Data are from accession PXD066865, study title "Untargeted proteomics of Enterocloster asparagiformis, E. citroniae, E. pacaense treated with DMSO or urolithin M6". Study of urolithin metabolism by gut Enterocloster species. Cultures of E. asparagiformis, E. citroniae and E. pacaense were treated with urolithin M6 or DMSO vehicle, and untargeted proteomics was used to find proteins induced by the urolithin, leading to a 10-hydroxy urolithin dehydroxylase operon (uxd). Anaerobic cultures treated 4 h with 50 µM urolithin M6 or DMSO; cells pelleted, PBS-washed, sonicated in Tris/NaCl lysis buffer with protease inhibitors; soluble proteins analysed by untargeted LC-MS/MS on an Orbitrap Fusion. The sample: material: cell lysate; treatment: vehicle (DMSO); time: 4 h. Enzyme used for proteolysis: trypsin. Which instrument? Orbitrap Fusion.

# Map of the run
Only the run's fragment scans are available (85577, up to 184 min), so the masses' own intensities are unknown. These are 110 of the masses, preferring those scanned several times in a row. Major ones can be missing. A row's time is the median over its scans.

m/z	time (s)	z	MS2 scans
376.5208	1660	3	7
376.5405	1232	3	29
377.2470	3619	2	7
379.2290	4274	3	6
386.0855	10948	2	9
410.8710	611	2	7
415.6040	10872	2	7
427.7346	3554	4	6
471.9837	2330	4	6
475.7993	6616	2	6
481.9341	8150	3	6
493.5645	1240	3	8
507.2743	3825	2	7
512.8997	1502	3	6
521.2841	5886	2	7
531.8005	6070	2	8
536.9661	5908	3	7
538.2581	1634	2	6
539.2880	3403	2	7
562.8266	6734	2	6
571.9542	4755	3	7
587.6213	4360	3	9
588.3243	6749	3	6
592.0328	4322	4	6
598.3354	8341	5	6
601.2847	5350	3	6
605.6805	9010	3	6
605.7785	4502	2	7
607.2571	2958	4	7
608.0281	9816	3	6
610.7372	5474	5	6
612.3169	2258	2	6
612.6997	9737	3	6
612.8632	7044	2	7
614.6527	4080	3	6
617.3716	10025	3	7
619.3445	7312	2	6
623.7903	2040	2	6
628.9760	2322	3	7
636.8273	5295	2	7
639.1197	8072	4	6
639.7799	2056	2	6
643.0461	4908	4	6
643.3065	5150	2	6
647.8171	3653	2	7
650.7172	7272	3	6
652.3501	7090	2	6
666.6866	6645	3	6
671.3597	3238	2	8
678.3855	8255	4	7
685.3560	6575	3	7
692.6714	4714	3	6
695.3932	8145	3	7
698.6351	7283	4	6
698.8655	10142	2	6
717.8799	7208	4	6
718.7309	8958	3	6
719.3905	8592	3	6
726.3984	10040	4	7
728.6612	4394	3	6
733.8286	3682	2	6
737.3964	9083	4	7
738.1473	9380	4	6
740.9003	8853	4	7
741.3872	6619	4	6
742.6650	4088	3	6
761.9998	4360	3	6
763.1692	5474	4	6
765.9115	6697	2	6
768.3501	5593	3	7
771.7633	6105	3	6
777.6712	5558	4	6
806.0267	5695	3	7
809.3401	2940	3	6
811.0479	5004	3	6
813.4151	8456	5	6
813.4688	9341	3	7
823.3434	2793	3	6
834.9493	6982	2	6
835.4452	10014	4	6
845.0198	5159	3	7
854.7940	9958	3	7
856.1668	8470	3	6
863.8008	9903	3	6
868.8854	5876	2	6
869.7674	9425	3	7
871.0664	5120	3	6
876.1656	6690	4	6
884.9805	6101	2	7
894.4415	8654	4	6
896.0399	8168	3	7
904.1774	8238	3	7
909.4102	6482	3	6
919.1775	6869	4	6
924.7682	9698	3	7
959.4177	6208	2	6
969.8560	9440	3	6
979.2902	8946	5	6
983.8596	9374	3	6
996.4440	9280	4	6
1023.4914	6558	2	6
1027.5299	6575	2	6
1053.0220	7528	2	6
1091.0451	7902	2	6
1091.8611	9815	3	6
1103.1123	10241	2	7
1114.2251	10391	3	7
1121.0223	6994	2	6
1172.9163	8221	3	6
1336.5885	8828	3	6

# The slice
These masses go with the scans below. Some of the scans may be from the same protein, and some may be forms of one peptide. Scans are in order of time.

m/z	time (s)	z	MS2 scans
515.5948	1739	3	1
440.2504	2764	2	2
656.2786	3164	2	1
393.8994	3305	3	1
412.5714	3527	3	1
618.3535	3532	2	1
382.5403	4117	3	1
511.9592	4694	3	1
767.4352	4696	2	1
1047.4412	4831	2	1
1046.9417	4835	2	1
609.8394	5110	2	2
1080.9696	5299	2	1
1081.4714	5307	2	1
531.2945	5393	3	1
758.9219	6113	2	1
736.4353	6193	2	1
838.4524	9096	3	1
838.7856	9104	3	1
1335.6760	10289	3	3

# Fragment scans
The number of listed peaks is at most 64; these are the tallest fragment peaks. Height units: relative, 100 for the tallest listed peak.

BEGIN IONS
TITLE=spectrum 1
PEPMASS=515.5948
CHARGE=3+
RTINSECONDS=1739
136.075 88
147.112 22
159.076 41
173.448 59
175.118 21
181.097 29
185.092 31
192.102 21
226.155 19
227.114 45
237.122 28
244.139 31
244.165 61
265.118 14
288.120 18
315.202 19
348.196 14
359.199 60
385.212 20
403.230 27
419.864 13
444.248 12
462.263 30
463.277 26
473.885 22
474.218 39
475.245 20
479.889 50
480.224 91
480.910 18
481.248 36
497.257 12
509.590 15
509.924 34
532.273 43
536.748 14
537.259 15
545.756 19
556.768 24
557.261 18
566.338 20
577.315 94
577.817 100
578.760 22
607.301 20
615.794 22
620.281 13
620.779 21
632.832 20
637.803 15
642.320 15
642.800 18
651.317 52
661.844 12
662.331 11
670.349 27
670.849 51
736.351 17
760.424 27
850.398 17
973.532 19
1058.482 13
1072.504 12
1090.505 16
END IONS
Annotation: 147.112 (y1 +K), 244.165 (y2 +P), 315.202 (y3 +A), 444.248 (y4 +E), 607.301 (y5 +Y), 736.351 (y6 +E), 850.398 (y7 +N), 244.139 (b2 +SR), 566.338 (b5 +PPK), 348.196 (b6++ +E), 615.794 (b10++), 651.317 (b11++ +A), 226.155 (y2-H2O), 1090.505 (y9-NH3), 545.756 (y9-NH3++), 642.320 (y11-H2O++), 227.114 (b2-NH3), 642.800 (b11-NH3++), 509.590 (prec-H2O+++), 509.924 (prec-NH3+++), 136.075 (Imm-Y)
Interpretation: SRPPKENEYEAPK
P(correct): 0.99
Runners-up: nothing close
Source protein: Tetratricopeptide repeat protein (GPL26_21875, A0AA41FIZ5, Enterocloster citroniae)

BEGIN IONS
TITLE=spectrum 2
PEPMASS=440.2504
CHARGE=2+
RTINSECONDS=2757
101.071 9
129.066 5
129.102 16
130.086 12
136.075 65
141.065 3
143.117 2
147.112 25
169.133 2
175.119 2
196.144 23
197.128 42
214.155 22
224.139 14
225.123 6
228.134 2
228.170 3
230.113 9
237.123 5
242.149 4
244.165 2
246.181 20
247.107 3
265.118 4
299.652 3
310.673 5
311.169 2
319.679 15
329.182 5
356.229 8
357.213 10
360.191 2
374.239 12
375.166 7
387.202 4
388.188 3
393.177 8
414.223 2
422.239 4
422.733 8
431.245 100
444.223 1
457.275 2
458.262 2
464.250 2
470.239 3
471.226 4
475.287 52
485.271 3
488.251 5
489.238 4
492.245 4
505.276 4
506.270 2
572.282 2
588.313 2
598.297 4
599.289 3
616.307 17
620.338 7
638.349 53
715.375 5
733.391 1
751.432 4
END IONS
Annotation: 147.112 (y1 +K), 246.181 (y2 +V), 374.239 (y3 +Q), 475.287 (y4 +T), 638.349 (y5 +Y), 319.679 (y5++), 751.432 (y6 +L), 242.149 (b2 +QL), 733.391 (b6), 129.102 (y1-H2O), 130.086 (y1-NH3), 228.170 (y2-H2O), 356.229 (y3-H2O), 357.213 (y3-NH3), 457.275 (y4-H2O), 458.262 (y4-NH3), 620.338 (y5-H2O), 310.673 (y5-H2O++), 224.139 (b2-H2O), 225.123 (b2-NH3), 387.202 (b3-H2O), 388.188 (b3-NH3), 488.251 (b4-H2O), 489.238 (b4-NH3), 616.307 (b5-H2O), 715.375 (b6-H2O), 101.071 (a1), 214.155 (a2), 431.245 (prec-H2O++), 228.134 (int QV), 230.113 (int TQ), 237.123 (int YT-CO), 247.107 (int YT-H2O), 265.118 (int YT), 311.169 (int TQV-H2O), 329.182 (int TQV), 375.166 (int YTQ-H2O), 393.177 (int YTQ), 492.245 (int YTQV), 136.075 (Imm-Y)
Interpretation: QLYTQVK
P(correct): 0.99
Runners-up: nothing close
Source protein: Large ribosomal subunit protein bL21 (rplU, A0A3E2VIY1, Enterocloster citroniae)

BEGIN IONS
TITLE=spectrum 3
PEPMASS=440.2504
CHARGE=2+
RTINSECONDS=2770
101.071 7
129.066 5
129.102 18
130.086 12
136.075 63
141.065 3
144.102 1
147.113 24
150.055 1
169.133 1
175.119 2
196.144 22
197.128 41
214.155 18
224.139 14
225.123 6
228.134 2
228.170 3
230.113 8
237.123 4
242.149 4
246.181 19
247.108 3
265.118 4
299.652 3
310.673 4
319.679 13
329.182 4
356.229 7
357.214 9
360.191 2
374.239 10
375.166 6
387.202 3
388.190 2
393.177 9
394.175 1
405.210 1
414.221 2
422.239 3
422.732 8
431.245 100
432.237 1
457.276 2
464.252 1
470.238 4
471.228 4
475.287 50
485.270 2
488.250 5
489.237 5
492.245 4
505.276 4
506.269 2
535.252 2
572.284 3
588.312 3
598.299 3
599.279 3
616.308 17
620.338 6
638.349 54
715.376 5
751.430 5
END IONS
Same precursor as scan 2 and at about the same time. The peaks in common include that scan's b2, y1, y2, y3, y4, y5, y5++ and y6.
Annotation: 147.113 (y1 +K), 246.181 (y2 +V), 374.239 (y3 +Q), 475.287 (y4 +T), 638.349 (y5 +Y), 319.679 (y5++), 751.430 (y6 +L), 242.149 (b2 +QL), 405.210 (b3 +Y), 129.102 (y1-H2O), 130.086 (y1-NH3), 228.170 (y2-H2O), 356.229 (y3-H2O), 357.214 (y3-NH3), 457.276 (y4-H2O), 620.338 (y5-H2O), 310.673 (y5-H2O++), 224.139 (b2-H2O), 225.123 (b2-NH3), 387.202 (b3-H2O), 388.190 (b3-NH3), 488.250 (b4-H2O), 489.237 (b4-NH3), 616.308 (b5-H2O), 715.376 (b6-H2O), 101.071 (a1), 214.155 (a2), 431.245 (prec-H2O++), 228.134 (int QV), 230.113 (int TQ), 237.123 (int YT-CO), 247.108 (int YT-H2O), 265.118 (int YT), 329.182 (int TQV), 375.166 (int YTQ-H2O), 393.177 (int YTQ), 492.245 (int YTQV), 136.075 (Imm-Y)
Interpretation: QLYTQVK
P(correct): 0.99
Runners-up: nothing close
Source protein: Large ribosomal subunit protein bL21 (rplU, A0A3E2VIY1, Enterocloster citroniae)

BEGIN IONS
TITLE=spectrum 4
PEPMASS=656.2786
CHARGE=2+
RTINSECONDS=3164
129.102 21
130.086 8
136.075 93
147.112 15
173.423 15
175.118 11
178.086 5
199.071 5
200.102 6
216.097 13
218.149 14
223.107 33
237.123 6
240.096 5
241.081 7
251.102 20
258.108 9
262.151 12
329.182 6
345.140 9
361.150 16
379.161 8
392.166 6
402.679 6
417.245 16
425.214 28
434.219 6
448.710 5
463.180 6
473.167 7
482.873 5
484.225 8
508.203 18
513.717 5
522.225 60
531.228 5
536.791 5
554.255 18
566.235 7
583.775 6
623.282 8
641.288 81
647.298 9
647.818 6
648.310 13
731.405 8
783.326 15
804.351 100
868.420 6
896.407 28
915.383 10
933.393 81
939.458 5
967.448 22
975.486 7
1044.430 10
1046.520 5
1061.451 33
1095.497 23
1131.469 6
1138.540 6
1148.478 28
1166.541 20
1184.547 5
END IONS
Annotation: 175.118 (y1 +R), 262.151 (y2 +S), 425.214 (y3 +Y), 554.255 (y4 +E), 641.288 (y5 +S), 804.351 (y6 +Y), 402.679 (y6++), 933.393 (y7 +E), 1061.451 (y8 +Q), 531.228 (y8++), 1148.478 (y9 +S), 251.102 (b2 +YS), 379.161 (b3 +Q), 508.203 (b4 +E), 623.282 (y5-H2O), 915.383 (y7-H2O), 1044.430 (y8-NH3), 522.225 (y8-H2O++), 566.235 (y9-NH3++), 361.150 (b3-H2O), 223.107 (a2), 216.097 (int SQ), 240.096 (int QE-H2O), 258.108 (int QE), 345.140 (int SQE), 136.075 (Imm-Y)
Interpretation: YSQEYSEYSR
P(correct): 0.99
Runners-up: nothing close
Source protein: Tetratricopeptide repeat protein (GPL26_21875, A0AA41FIZ5, Enterocloster citroniae)

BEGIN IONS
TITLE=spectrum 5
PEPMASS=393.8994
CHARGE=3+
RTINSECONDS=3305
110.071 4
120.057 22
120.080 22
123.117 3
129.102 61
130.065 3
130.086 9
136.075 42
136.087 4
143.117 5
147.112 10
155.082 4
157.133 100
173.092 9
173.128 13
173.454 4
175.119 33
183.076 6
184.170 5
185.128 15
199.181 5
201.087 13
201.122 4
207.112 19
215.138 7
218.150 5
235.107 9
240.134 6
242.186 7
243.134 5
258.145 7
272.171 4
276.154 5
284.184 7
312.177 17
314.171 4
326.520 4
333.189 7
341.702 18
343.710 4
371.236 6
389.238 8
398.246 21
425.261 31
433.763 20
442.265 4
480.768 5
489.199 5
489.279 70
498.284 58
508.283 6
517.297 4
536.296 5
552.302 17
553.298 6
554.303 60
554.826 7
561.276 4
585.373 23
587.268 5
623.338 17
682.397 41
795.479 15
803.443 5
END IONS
Annotation: 175.119 (y1 +R), 312.177 (y2 +H), 425.261 (y3 +I), 554.303 (y4 +E), 682.397 (y5 +K), 341.702 (y5++), 795.479 (y6 +L), 398.246 (y6++), 433.763 (y7++ +A), 554.826 (y9++ +IE), 185.128 (b2 +AI), 314.171 (b3 +E), 536.296 (y4-H2O), 333.189 (y5-NH3++), 389.238 (y6-H2O++), 489.279 (y8-H2O++), 157.133 (a2), 173.092 (int EA-CO), 183.076 (int EA-H2O), 201.087 (int EA), 215.138 (int IE-CO), 240.134 (int KE-H2O), 242.186 (int LK), 243.134 (int IE), 258.145 (int KE), 442.265 (int EALK), 508.283 (int KEIH), 110.071 (Imm-H)
Interpretation: AIEALKEIHR
P(correct): 0.99
Runners-up: nothing close
Source protein: Tetratricopeptide repeat protein (GPL26_21875, A0AA41FIZ5, Enterocloster citroniae)

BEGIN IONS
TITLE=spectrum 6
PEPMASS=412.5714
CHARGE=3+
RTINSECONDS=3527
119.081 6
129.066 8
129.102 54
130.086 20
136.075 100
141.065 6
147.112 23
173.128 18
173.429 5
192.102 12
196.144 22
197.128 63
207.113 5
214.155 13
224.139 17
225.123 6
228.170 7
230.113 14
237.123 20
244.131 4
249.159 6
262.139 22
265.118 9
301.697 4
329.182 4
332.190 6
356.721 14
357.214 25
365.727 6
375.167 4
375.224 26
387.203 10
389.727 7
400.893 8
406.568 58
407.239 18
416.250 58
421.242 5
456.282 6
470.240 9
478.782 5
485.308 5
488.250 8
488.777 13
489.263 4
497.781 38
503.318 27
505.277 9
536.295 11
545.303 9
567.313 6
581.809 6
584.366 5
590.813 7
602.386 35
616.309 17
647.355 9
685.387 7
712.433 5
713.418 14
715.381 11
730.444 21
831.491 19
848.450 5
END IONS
Relative to scan 2, this peptide measures about 356.21 Da heavier. The peaks in common include that scan's y1. Shifted by that mass, divided by the ion's charge: scan 2's y2 to 602.386 (y5 here), y3 to 730.444 (y6 here), y4 to 831.491 (y7 here), y5++ to 497.781 (y8++ here).
Annotation: 147.112 (y1 +K), 262.139 (y2 +D), 375.224 (y3 +I), 503.318 (y4 +K), 602.386 (y5 +V), 301.697 (y5++), 730.444 (y6 +Q), 365.727 (y6++), 831.491 (y7 +T), 416.250 (y7++), 497.781 (y8++ +Y), 332.190 (y8+++), 545.303 (b9++), 129.102 (y1-H2O), 130.086 (y1-NH3), 244.131 (y2-H2O), 357.214 (y3-H2O), 485.308 (y4-H2O), 712.433 (y6-H2O), 713.418 (y6-NH3), 356.721 (y6-H2O++), 488.777 (y8-H2O++), 489.263 (y8-NH3++), 224.139 (b2-H2O), 225.123 (b2-NH3), 387.203 (b3-H2O), 488.250 (b4-H2O), 616.309 (b5-H2O), 715.381 (b6-H2O), 478.782 (b8-H2O++), 536.295 (b9-H2O++), 214.155 (a2), 406.568 (prec-H2O+++), 228.170 (int VK), 230.113 (int TQ), 237.123 (int YT-CO), 265.118 (int YT), 329.182 (int TQV), 456.282 (int VKID), 136.075 (Imm-Y)
Interpretation: QLYTQVKIDK
P(correct): 0.99
Runners-up: nothing close
Source protein: Large ribosomal subunit protein bL21 (rplU, A0A3E2VIY1, Enterocloster citroniae)

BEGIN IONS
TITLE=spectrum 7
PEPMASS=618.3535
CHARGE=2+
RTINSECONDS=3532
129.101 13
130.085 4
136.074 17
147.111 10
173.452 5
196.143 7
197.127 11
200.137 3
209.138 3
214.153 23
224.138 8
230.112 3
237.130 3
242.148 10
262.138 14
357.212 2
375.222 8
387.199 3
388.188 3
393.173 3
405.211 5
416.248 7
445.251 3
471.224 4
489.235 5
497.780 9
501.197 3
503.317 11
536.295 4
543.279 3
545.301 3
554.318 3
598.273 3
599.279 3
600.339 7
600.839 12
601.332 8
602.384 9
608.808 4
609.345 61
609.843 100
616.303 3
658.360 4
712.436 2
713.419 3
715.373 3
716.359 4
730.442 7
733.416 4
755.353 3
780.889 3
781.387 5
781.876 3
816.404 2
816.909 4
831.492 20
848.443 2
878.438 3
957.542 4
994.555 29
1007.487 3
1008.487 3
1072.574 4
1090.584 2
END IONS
The same neutral mass as scan 6, in a different charge state and at about the same time. Shared peaks include scan 6's y2, y3, y4, y5, y6, y7, y7++ and y8++.
Annotation: 147.111 (y1 +K), 262.138 (y2 +D), 375.222 (y3 +I), 503.317 (y4 +K), 602.384 (y5 +V), 730.442 (y6 +Q), 831.492 (y7 +T), 416.248 (y7++), 994.555 (y8 +Y), 497.780 (y8++), 554.318 (y9++ +L), 242.148 (b2 +QL), 405.211 (b3 +Y), 545.301 (b9++), 129.101 (y1-H2O), 130.085 (y1-NH3), 357.212 (y3-H2O), 712.436 (y6-H2O), 713.419 (y6-NH3), 224.138 (b2-H2O), 387.199 (b3-H2O), 388.188 (b3-NH3), 489.235 (b4-NH3), 616.303 (b5-H2O), 715.373 (b6-H2O), 716.359 (b6-NH3), 957.542 (b8-NH3), 1072.574 (b9-NH3), 536.295 (b9-H2O++), 214.153 (a2), 609.345 (prec-H2O++), 609.843 (prec-NH3++), 230.112 (int TQ), 393.173 (int YTQ), 136.074 (Imm-Y)
Interpretation: QLYTQVKIDK
P(correct): 0.99
Runners-up: nothing close
Source protein: Large ribosomal subunit protein bL21 (rplU, A0A3E2VIY1, Enterocloster citroniae)

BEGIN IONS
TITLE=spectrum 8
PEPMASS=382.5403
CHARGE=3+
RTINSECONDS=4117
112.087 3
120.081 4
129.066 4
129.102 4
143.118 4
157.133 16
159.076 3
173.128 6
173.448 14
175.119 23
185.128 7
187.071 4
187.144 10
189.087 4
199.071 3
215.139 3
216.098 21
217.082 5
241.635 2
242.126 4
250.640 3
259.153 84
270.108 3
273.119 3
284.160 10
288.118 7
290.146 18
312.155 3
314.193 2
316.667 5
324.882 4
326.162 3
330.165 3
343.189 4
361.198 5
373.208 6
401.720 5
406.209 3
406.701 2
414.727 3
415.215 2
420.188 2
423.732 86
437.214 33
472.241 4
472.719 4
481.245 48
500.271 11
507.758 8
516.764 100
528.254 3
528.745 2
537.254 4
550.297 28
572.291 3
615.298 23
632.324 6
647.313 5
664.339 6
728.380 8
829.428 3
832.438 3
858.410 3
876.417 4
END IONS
Annotation: 175.119 (y1 +R), 259.153 (y3++ +WR), 632.324 (y4 +D), 316.667 (y4++), 373.208 (y5++ +I), 423.732 (y6++ +T), 481.245 (y7++ +D), 516.764 (y8++ +A), 185.128 (b2 +IA), 314.193 (y2-NH3), 500.271 (y3-NH3), 250.640 (y3-NH3++), 615.298 (y4-NH3), 728.380 (y5-NH3), 829.428 (y6-NH3), 414.727 (y6-H2O++), 415.215 (y6-NH3++), 472.241 (y7-H2O++), 507.758 (y8-H2O++), 157.133 (a2), 159.076 (int AD-CO), 187.071 (int AD), 187.144 (int TI-CO), 189.087 (int DT-CO), 199.071 (int DT-H2O), 215.139 (int TI), 217.082 (int DT), 270.108 (int ADT-H2O), 288.118 (int ADT), 312.155 (int DTI-H2O), 330.165 (int DTI), 343.189 (int WR), 112.087 (Imm-R-NH3)
Interpretation: IADTIDWRR
P(correct): 0.99
Runners-up: nothing close
Source protein: Tetratricopeptide repeat protein (GPL26_21875, A0AA41FIZ5, Enterocloster citroniae)

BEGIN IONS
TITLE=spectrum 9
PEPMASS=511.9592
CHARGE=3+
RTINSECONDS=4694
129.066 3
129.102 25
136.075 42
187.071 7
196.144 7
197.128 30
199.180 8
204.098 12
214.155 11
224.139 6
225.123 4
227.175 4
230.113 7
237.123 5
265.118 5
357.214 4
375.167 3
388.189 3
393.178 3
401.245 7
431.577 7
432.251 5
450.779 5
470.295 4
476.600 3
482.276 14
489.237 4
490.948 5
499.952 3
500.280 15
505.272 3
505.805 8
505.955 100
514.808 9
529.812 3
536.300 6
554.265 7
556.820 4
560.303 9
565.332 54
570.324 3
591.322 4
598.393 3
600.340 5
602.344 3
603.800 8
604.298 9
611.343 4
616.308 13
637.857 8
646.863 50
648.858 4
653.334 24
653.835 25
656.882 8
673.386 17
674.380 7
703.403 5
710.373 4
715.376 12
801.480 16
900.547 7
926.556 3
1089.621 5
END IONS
Compared with scan 7, this peptide measures about 298.16 Da heavier. Moved by the same mass, divided by the ion's charge: that scan's y2 to 560.303 (y5 here), y3 to 673.386 (y6 here), y4 to 801.480 (y7 here), y5 to 900.547 (y8 here), y7++ to 565.332 (y10++ here).
Annotation: 204.098 (y2 +NA), 560.303 (y5 +DKI), 673.386 (y6 +I), 801.480 (y7 +K), 401.245 (y7++), 900.547 (y8 +V), 450.779 (y8++), 514.808 (y9++ +Q), 565.332 (y10++ +T), 646.863 (y11++ +Y), 431.577 (y11+++), 703.403 (y12++ +L), 187.071 (y2-NH3), 505.805 (y9-H2O++), 556.820 (y10-NH3++), 637.857 (y11-H2O++), 224.139 (b2-H2O), 225.123 (b2-NH3), 388.189 (b3-NH3), 489.237 (b4-NH3), 616.308 (b5-H2O), 715.376 (b6-H2O), 536.300 (b9-H2O++), 600.340 (b10-H2O++), 656.882 (b11-H2O++), 214.155 (a2), 505.955 (prec-H2O+++), 230.113 (int TQ), 237.123 (int YT-CO), 265.118 (int YT), 357.214 (int KID), 375.167 (int YTQ-H2O), 393.178 (int YTQ), 470.295 (int IDKI), 136.075 (Imm-Y)
Interpretation: QLYTQVKIDKINA
P(correct): 0.99
Runners-up: nothing close
Source protein: Large ribosomal subunit protein bL21 (rplU, A0A3E2VIY1, Enterocloster citroniae)

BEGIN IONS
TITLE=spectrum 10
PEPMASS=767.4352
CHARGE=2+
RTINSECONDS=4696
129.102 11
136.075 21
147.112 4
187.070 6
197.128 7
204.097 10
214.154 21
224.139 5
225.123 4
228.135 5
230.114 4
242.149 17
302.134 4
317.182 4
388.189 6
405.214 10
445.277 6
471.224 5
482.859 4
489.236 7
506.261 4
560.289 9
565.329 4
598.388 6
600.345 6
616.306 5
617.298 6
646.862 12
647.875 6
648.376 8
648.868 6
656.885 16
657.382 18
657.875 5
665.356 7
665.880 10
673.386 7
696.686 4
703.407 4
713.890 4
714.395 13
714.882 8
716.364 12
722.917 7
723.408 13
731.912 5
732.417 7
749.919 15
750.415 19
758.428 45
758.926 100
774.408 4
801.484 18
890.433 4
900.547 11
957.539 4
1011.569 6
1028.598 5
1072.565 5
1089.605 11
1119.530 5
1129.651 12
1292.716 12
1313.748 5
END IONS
The same neutral mass as scan 9, in a different charge state and at about the same time. The peaks in common include scan 9's y2, y6, y7, y8, y10++, y11++ and y12++.
Annotation: 204.097 (y2 +NA), 317.182 (y3 +I), 445.277 (y4 +K), 673.386 (y6 +ID), 801.484 (y7 +K), 900.547 (y8 +V), 1028.598 (y9 +Q), 1129.651 (y10 +T), 565.329 (y10++), 1292.716 (y11 +Y), 646.862 (y11++), 703.407 (y12++ +L), 242.149 (b2 +QL), 405.214 (b3 +Y), 506.261 (b4 +T), 1089.605 (b9), 665.880 (b11++ +KI), 722.917 (b12++ +N), 187.070 (y2-NH3), 1011.569 (y9-NH3), 224.139 (b2-H2O), 225.123 (b2-NH3), 388.189 (b3-NH3), 489.236 (b4-NH3), 616.306 (b5-H2O), 617.298 (b5-NH3), 716.364 (b6-NH3), 957.539 (b8-NH3), 1072.565 (b9-NH3), 600.345 (b10-H2O++), 1313.748 (b11-NH3), 656.885 (b11-H2O++), 657.382 (b11-NH3++), 714.395 (b12-NH3++), 214.154 (a2), 758.428 (prec-H2O++), 758.926 (prec-NH3++), 228.135 (int QV), 230.114 (int TQ), 136.075 (Imm-Y)
Interpretation: QLYTQVKIDKINA
P(correct): 0.99
Runners-up: nothing close
Source protein: Large ribosomal subunit protein bL21 (rplU, A0A3E2VIY1, Enterocloster citroniae)

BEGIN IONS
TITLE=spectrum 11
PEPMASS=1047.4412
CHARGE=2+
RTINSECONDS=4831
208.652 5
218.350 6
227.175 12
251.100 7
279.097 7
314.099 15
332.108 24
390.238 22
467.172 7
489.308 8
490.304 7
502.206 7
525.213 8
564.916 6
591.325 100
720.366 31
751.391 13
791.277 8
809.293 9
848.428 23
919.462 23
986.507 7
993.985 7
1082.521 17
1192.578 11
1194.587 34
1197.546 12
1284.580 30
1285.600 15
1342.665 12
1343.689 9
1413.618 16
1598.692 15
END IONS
Annotation: 591.325 (y5), 720.366 (y6 +E), 848.428 (y7 +Q), 919.462 (y8 +A), 1082.521 (y9 +Y), 1197.546 (y10 +D), 1284.580 (y11 +S), 1413.618 (y12 +E), 1598.692 (y14 +GQ), 332.108 (b3 +DTD), 809.293 (b7), 314.099 (b3-H2O), 791.277 (b7-H2O), 251.100 (int DY-CO), 279.097 (int DY)
Interpretation: DTDYGQESDYAQEPGYVR selected as M+1
P(correct): 0.99
Runners-up: nothing close
Source protein: Tetratricopeptide repeat protein (GPL26_21875, A0AA41FIZ5, Enterocloster citroniae)

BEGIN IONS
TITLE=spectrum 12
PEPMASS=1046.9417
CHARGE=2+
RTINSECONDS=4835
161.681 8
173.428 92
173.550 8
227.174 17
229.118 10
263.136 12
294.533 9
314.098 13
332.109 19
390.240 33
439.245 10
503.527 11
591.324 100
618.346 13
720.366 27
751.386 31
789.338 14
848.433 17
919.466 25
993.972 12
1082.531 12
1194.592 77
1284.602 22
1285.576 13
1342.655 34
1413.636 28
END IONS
Annotation: 591.324 (y5), 720.366 (y6 +E), 848.433 (y7 +Q), 919.466 (y8 +A), 1082.531 (y9 +Y), 1284.602 (y11 +SD), 1413.636 (y12 +E), 332.109 (b3 +DTD), 314.098 (b3-H2O)
Interpretation: DTDYGQESDYAQEPGYVR
P(correct): 0.90
Runners-up: nothing close
Source protein: Tetratricopeptide repeat protein (GPL26_21875, A0AA41FIZ5, Enterocloster citroniae)

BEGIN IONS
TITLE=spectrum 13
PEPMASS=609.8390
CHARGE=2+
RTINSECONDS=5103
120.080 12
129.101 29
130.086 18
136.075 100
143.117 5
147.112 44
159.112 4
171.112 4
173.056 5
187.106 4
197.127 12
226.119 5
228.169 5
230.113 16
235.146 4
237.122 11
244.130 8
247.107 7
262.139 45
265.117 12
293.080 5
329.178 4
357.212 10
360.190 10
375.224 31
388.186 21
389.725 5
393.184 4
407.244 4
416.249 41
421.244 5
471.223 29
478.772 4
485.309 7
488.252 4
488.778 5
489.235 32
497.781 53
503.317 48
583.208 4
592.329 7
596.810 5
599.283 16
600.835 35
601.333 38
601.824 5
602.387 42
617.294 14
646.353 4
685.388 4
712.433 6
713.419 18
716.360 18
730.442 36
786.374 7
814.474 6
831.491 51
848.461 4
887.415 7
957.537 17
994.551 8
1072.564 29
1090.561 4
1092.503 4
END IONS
Compared with scan 6, the neutral mass is about 17.03 Da lighter. The peaks in common include that scan's y2, y3, y4, y5, y6, y7, y7++ and y8++.
Annotation: 147.112 (y1 +K), 262.139 (y2 +D), 375.224 (y3 +I), 503.317 (y4 +K), 602.387 (y5 +V), 730.442 (y6 +Q), 831.491 (y7 +T), 416.249 (y7++), 994.551 (y8 +Y), 497.781 (y8++), 388.186 (b3 +[Gln->pyro-Glu]-QLY), 489.235 (b4 +T), 617.294 (b5 +Q), 716.360 (b6 +V), 957.537 (b8 +KI), 1072.564 (b9 +D), 129.101 (y1-H2O), 130.086 (y1-NH3), 244.130 (y2-H2O), 357.212 (y3-H2O), 485.309 (y4-H2O), 712.433 (y6-H2O), 713.419 (y6-NH3), 407.244 (y7-H2O++), 488.778 (y8-H2O++), 471.223 (b4-H2O), 599.283 (b5-H2O), 197.127 (a2), 360.190 (a3), 600.835 (prec-H2O++), 228.169 (int VK), 230.113 (int TQ), 237.122 (int YT-CO), 247.107 (int YT-H2O), 265.117 (int YT), 329.178 (int TQV), 136.075 (Imm-Y), 601.333 (prec-H2O++ isotope)
Interpretation: [Gln->pyro-Glu]-QLYTQVKIDK
P(correct): 0.99
Runners-up: nothing close
Source protein: Large ribosomal subunit protein bL21 (rplU, A0A3E2VIY1, Enterocloster citroniae)

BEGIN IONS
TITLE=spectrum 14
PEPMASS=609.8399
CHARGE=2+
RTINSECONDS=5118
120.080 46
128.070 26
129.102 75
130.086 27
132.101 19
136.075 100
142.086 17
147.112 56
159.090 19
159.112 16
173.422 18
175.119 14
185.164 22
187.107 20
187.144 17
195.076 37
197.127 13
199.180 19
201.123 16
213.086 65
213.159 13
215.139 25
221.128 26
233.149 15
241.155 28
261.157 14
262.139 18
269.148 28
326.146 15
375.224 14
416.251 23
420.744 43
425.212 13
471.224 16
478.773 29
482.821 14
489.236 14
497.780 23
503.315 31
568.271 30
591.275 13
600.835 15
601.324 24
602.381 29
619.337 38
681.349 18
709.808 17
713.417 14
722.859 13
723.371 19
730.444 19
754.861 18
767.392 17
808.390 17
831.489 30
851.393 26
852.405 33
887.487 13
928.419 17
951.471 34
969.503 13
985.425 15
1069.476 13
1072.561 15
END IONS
Same precursor as scan 13 and at about the same time. Shared peaks include that scan's y2, y3, y4, y5, y6, y7, y7++ and y8++.
Annotation: 147.112 (y1 +K), 262.139 (y2 +D), 375.224 (y3 +I), 503.315 (y4 +K), 602.381 (y5 +V), 730.444 (y6 +Q), 831.489 (y7 +T), 416.251 (y7++), 497.780 (y8++ +Y), 489.236 (b4), 1072.561 (b9), 129.102 (y1-H2O), 130.086 (y1-NH3), 713.417 (y6-NH3), 471.224 (b4-H2O), 197.127 (a2), 600.835 (prec-H2O++), 601.324 (prec-NH3++), 136.075 (Imm-Y)
Interpretation: [Gln->pyro-Glu]-QLYTQVKIDK
P(correct): 0.99
Runners-up: nothing close
Source protein: Large ribosomal subunit protein bL21 (rplU, A0A3E2VIY1, Enterocloster citroniae)

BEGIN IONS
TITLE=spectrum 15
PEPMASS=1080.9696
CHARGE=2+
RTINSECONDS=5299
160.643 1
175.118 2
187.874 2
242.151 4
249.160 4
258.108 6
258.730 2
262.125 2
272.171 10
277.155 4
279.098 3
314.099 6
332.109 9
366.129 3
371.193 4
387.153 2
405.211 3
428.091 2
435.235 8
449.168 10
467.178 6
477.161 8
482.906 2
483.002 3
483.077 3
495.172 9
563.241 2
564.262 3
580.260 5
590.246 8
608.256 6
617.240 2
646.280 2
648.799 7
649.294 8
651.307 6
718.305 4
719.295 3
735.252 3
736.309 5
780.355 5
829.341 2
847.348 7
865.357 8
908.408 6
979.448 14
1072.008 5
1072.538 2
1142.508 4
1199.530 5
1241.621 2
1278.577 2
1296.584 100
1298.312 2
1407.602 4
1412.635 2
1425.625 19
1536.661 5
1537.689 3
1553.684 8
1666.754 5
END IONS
Annotation: 175.118 (y1 +R), 272.171 (y2 +P), 435.235 (y3 +Y), 651.307 (y5 +SE), 780.355 (y6 +E), 908.408 (y7 +Q), 979.448 (y8 +A), 1142.508 (y9 +Y), 1199.530 (y10 +G), 1296.584 (y11 +P), 648.799 (y11++), 1425.625 (y12 +E), 1553.684 (y13 +Q), 1666.754 (y14 +L), 332.109 (b3 +ESD), 495.172 (b4 +Y), 608.256 (b5 +L), 736.309 (b6 +Q), 865.357 (b7 +E), 563.241 (y9-NH3++), 1278.577 (y11-H2O), 1536.661 (y13-NH3), 314.099 (b3-H2O), 477.161 (b4-H2O), 590.246 (b5-H2O), 718.305 (b6-H2O), 847.348 (b7-H2O), 467.178 (a4), 580.260 (a5), 242.151 (int LQ), 249.160 (int YL-CO), 258.108 (int QE), 277.155 (int YL), 279.098 (int DY), 366.129 (int SDY), 371.193 (int LQE), 405.211 (int YLQ), 646.280 (int PGYAQE), 649.294 (y11++ isotope)
Interpretation: ESDYLQEPGYAQESEYPR
P(correct): 0.99
Runners-up: nothing close
Source protein: Tetratricopeptide repeat protein (GPL26_21875, A0AA41FIZ5, Enterocloster citroniae)

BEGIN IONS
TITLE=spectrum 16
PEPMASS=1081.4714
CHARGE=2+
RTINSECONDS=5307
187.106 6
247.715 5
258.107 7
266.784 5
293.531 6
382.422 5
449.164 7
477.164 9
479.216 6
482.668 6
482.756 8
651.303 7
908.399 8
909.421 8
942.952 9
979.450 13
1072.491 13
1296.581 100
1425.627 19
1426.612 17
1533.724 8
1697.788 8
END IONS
Annotation: 651.303 (y5), 908.399 (y7 +QE), 979.450 (y8 +A), 1296.581 (y11 +PGY), 1425.627 (y12 +E), 477.164 (b4-H2O), 258.107 (int QE), 479.216 (int SDYL)
Interpretation: ESDYLQEPGYAQESEYPR selected as M+1
P(correct): 0.90
Runners-up: nothing close
Source protein: Tetratricopeptide repeat protein (GPL26_21875, A0AA41FIZ5, Enterocloster citroniae)

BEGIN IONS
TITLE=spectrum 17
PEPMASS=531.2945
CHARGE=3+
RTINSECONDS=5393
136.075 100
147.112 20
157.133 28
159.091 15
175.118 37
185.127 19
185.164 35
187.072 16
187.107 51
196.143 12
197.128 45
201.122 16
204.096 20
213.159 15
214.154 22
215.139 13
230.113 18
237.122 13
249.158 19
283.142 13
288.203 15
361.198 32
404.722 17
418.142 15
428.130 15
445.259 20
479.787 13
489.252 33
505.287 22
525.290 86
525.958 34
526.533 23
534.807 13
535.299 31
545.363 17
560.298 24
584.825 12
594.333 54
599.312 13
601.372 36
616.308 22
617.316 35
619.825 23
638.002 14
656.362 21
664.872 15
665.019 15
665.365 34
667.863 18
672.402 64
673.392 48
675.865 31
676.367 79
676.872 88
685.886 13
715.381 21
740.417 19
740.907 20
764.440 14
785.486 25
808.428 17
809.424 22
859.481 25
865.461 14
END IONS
Relative to scan 10, this peptide measures about 58.01 Da heavier. Recurring here: scan 10's y2 and y6. Shifted by that mass, divided by the ion's charge: scan 10's y7 to 859.481, y10++ to 594.333, y11++ to 675.865.
Annotation: 204.096 (y2 +NA), 560.298 (y5 +DKI), 673.392 (y6 +I), 859.481 (y7 +K[Carboxymethyl]), 479.787 (y8++ +V), 594.333 (y10++ +TQ), 675.865 (y11++ +Y), 187.072 (y2-NH3), 656.362 (y6-NH3), 534.807 (y9-H2O++), 535.299 (y9-NH3++), 616.308 (b5-H2O), 715.381 (b6-H2O), 685.886 (b11-H2O++), 214.154 (a2), 525.290 (prec-H2O+++), 136.075 (Imm-Y)
Interpretation: QLYTQVK[Carboxymethyl]IDKINA
P(correct): 0.75
Runners-up: nothing close
Source protein: Large ribosomal subunit protein bL21 (rplU, A0A3E2VIY1, Enterocloster citroniae), if the peptide is right

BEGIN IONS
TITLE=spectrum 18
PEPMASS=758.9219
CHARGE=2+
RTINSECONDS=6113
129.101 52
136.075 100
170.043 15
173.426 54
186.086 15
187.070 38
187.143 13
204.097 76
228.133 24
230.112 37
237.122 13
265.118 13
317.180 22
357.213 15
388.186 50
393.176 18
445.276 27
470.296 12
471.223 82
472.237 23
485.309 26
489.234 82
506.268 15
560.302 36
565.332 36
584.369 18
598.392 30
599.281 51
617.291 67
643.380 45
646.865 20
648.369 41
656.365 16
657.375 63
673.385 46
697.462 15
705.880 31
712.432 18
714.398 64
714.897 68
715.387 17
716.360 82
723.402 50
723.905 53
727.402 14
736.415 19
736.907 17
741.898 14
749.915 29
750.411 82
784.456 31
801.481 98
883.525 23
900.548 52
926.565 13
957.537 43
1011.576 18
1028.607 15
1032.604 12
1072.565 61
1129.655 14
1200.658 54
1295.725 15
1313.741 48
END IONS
Compared with scan 9, the neutral mass is about 17.03 Da lighter. Shared peaks include that scan's y2, y5, y6, y7, y8, y10++ and y11++.
Annotation: 204.097 (y2 +NA), 317.180 (y3 +I), 445.276 (y4 +K), 560.302 (y5 +D), 673.385 (y6 +I), 801.481 (y7 +K), 900.548 (y8 +V), 1028.607 (y9 +Q), 1129.655 (y10 +T), 565.332 (y10++), 646.865 (y11++ +Y), 388.186 (b3 +[Gln->pyro-Glu]-QLY), 489.234 (b4 +T), 617.291 (b5 +Q), 716.360 (b6 +V), 957.537 (b8 +KI), 1072.565 (b9 +D), 1200.658 (b10 +K), 1313.741 (b11 +I), 657.375 (b11++), 714.398 (b12++ +N), 186.086 (y2-H2O), 187.070 (y2-NH3), 656.365 (y6-NH3), 784.456 (y7-NH3), 883.525 (y8-NH3), 1011.576 (y9-NH3), 471.223 (b4-H2O), 599.281 (b5-H2O), 1295.725 (b11-H2O), 648.369 (b11-H2O++), 705.880 (b12-NH3++), 749.915 (prec-H2O++), 750.411 (prec-NH3++), 228.133 (int QV), 230.112 (int TQ), 237.122 (int YT-CO), 265.118 (int YT), 357.213 (int KID), 393.176 (int YTQ), 470.296 (int IDKI), 485.309 (int KIDK), 136.075 (Imm-Y), 714.897 (b12++ isotope)
Interpretation: [Gln->pyro-Glu]-QLYTQVKIDKINA
P(correct): 0.99
Runners-up: nothing close
Source protein: Large ribosomal subunit protein bL21 (rplU, A0A3E2VIY1, Enterocloster citroniae)

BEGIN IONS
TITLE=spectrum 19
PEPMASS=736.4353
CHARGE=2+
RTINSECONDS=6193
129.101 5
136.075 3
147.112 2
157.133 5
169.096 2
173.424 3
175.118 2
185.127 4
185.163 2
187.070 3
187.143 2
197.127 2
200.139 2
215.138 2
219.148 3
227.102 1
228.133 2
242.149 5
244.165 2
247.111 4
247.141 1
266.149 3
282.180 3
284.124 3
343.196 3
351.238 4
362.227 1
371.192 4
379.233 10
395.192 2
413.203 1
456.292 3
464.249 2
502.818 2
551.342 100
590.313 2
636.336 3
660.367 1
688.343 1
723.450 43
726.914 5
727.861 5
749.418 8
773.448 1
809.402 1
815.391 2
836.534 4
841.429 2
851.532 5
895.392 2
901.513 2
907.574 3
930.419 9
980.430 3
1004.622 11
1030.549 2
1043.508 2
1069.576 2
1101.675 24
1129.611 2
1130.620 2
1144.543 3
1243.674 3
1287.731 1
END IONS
Annotation: 175.118 (y1 +R), 456.292 (y4 +PAI), 723.450 (y7 +PVA), 362.227 (y7++), 836.534 (y8 +I), 907.574 (y9 +A), 1004.622 (y10 +P), 502.818 (y10++), 1101.675 (y11 +P), 551.342 (y11++), 1287.731 (y13 +GE), 185.127 (b2 +AL), 242.149 (b3 +G), 371.192 (b4 +E), 636.336 (b7 +PPA), 749.418 (b8 +I), 157.133 (a2), 343.196 (a4), 169.096 (int PA), 187.070 (int GE), 197.127 (int PV), 227.102 (int EP), 266.149 (int PPA), 282.180 (int PAI), 284.124 (int GEP), 379.233 (int PPAI), 395.192 (int EPPA)
Interpretation: ALGEPPAIPVAPAIR
P(correct): 0.99
Runners-up: nothing close
Source protein: Aldehyde oxidase/xanthine dehydrogenase second molybdopterin binding domain-containing protein (CLOSTASPAR_00616, C0CUS7, [Clostridium] asparagiforme)
Apparently also in the isolation window: QTVTIDGESFTFK (2+), giving 147.112 (y1), 815.391 (y7), 930.419 (y8), 1043.508 (y9), 1144.543 (y10)

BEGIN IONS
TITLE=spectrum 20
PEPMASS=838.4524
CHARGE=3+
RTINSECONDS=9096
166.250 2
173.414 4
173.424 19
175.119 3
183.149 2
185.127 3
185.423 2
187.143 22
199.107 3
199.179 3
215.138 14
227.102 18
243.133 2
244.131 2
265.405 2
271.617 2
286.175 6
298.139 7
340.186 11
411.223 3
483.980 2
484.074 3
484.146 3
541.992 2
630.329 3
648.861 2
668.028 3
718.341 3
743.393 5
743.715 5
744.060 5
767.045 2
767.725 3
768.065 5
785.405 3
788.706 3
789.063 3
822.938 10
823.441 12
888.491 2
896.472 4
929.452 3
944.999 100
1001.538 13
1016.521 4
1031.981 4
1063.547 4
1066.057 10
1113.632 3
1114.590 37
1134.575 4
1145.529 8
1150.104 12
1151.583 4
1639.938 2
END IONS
Annotation: 175.119 (y1 +R), 822.938 (y13++), 896.472 (y14++ +F), 944.999 (y15++ +P), 1001.538 (y16++ +L), 1066.057 (y17++ +E), 1114.590 (y18++ +P), 743.393 (y18+++), 1150.104 (y19++ +A), 215.138 (b2 +TI), 286.175 (b3 +A), 187.143 (a2), 185.127 (int IA), 199.107 (int PE-CO), 227.102 (int PE), 243.133 (int EL), 298.139 (int APE), 340.186 (int PEL), 411.223 (int IAPE), 823.441 (y13++ isotope)
Interpretation: TIAPELPFPLQFIELTENRER
P(correct): 0.90
Runners-up: nothing close
Source protein: Ribonuclease Z (rnz, A0ABV2FX19, Enterocloster citroniae)

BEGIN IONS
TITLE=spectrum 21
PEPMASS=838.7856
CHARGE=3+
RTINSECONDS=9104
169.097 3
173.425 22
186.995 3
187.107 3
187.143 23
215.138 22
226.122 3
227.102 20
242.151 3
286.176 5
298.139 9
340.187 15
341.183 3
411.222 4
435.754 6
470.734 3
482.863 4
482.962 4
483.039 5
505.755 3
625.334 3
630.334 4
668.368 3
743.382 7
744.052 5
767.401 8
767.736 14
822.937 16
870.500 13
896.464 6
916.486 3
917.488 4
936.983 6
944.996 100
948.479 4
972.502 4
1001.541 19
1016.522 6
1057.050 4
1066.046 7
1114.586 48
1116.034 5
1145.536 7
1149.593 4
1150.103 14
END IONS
Annotation: 822.937 (y13++), 896.464 (y14++ +F), 944.996 (y15++ +P), 1001.541 (y16++ +L), 1114.586 (y18++ +PE), 1150.103 (y19++ +A), 215.138 (b2 +TI), 286.176 (b3 +A), 1057.050 (y17-H2O++), 187.143 (a2), 169.097 (int AP), 227.102 (int PE), 242.151 (int LQ), 298.139 (int APE), 340.187 (int PEL), 411.222 (int IAPE)
Interpretation: TIAPELPFPLQFIELTENRER selected as M+1
P(correct): 0.90
Runners-up: nothing close
Source protein: Ribonuclease Z (rnz, A0ABV2FX19, Enterocloster citroniae)

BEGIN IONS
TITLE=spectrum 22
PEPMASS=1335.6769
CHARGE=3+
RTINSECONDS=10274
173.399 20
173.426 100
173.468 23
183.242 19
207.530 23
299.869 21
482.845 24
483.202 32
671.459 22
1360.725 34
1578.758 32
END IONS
Annotation: 1360.725 (y14), 1578.758 (y16 +GC[+58.0055])
Interpretation: LGAGAGETVTFDQVLVVNNGELQIGC[+58.0055]PTVSGATVTATVEK selected as M+1
P(correct): 0.55
Runners-up: nothing close
Source protein: Large ribosomal subunit protein bL21 (rplU, A0A3E2VIY1, Enterocloster citroniae), if the peptide is right

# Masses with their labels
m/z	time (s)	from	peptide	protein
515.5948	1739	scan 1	SRPPKENEYEAPK	Tetratricopeptide repeat protein (A0AA41FIZ5)
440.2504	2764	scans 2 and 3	QLYTQVK	rplU
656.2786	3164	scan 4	YSQEYSEYSR	Tetratricopeptide repeat protein (A0AA41FIZ5)
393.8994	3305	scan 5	AIEALKEIHR	Tetratricopeptide repeat protein (A0AA41FIZ5)
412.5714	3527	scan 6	QLYTQVKIDK	rplU
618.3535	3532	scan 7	QLYTQVKIDK	rplU
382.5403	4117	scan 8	IADTIDWRR	Tetratricopeptide repeat protein (A0AA41FIZ5)
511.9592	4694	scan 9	QLYTQVKIDKINA	rplU
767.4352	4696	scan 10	QLYTQVKIDKINA	rplU
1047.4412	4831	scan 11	DTDYGQESDYAQEPGYVR selected as M+1	Tetratricopeptide repeat protein (A0AA41FIZ5)
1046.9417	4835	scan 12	DTDYGQESDYAQEPGYVR	Tetratricopeptide repeat protein (A0AA41FIZ5)
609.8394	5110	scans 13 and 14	[Gln->pyro-Glu]-QLYTQVKIDK	rplU
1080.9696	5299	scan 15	ESDYLQEPGYAQESEYPR	Tetratricopeptide repeat protein (A0AA41FIZ5)
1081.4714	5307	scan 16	ESDYLQEPGYAQESEYPR selected as M+1	Tetratricopeptide repeat protein (A0AA41FIZ5)
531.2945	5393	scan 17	QLYTQVK[Carboxymethyl]IDKINA (uncertain)	rplU, if the peptide is right
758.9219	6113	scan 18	[Gln->pyro-Glu]-QLYTQVKIDKINA	rplU
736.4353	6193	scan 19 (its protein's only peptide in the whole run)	ALGEPPAIPVAPAIR	Aldehyde oxidase/xanthine dehydrogenase second molybdopterin binding domain-containing protein (C0CUS7) (rests on one peptide)
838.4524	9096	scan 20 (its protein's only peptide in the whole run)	TIAPELPFPLQFIELTENRER	rnz (rests on one peptide)
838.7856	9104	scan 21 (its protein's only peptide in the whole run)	TIAPELPFPLQFIELTENRER selected as M+1	rnz (rests on one peptide)
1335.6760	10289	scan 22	LGAGAGETVTFDQVLVVNNGELQIGC[+58.0055]PTVSGATVTATVEK selected as M+1 (uncertain)	rplU, if the peptide is right

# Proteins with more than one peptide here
- Scans 1, 4, 5, 8, 11, 12, 15 and 16: 6 peptides of Tetratricopeptide repeat protein (GPL26_21875, A0AA41FIZ5, Enterocloster citroniae). These scans cover residues 28-36, 284-319, 396-405, 550-559 and 650-662 of its 859 residues.
- Scans 2, 3, 6, 7, 9, 10, 13, 14 and 18: 3 peptides of Large ribosomal subunit protein bL21 (rplU, A0A3E2VIY1, Enterocloster citroniae). These scans cover residues 90-102 of its 102 residues. Scans 17 and 22 may belong here too.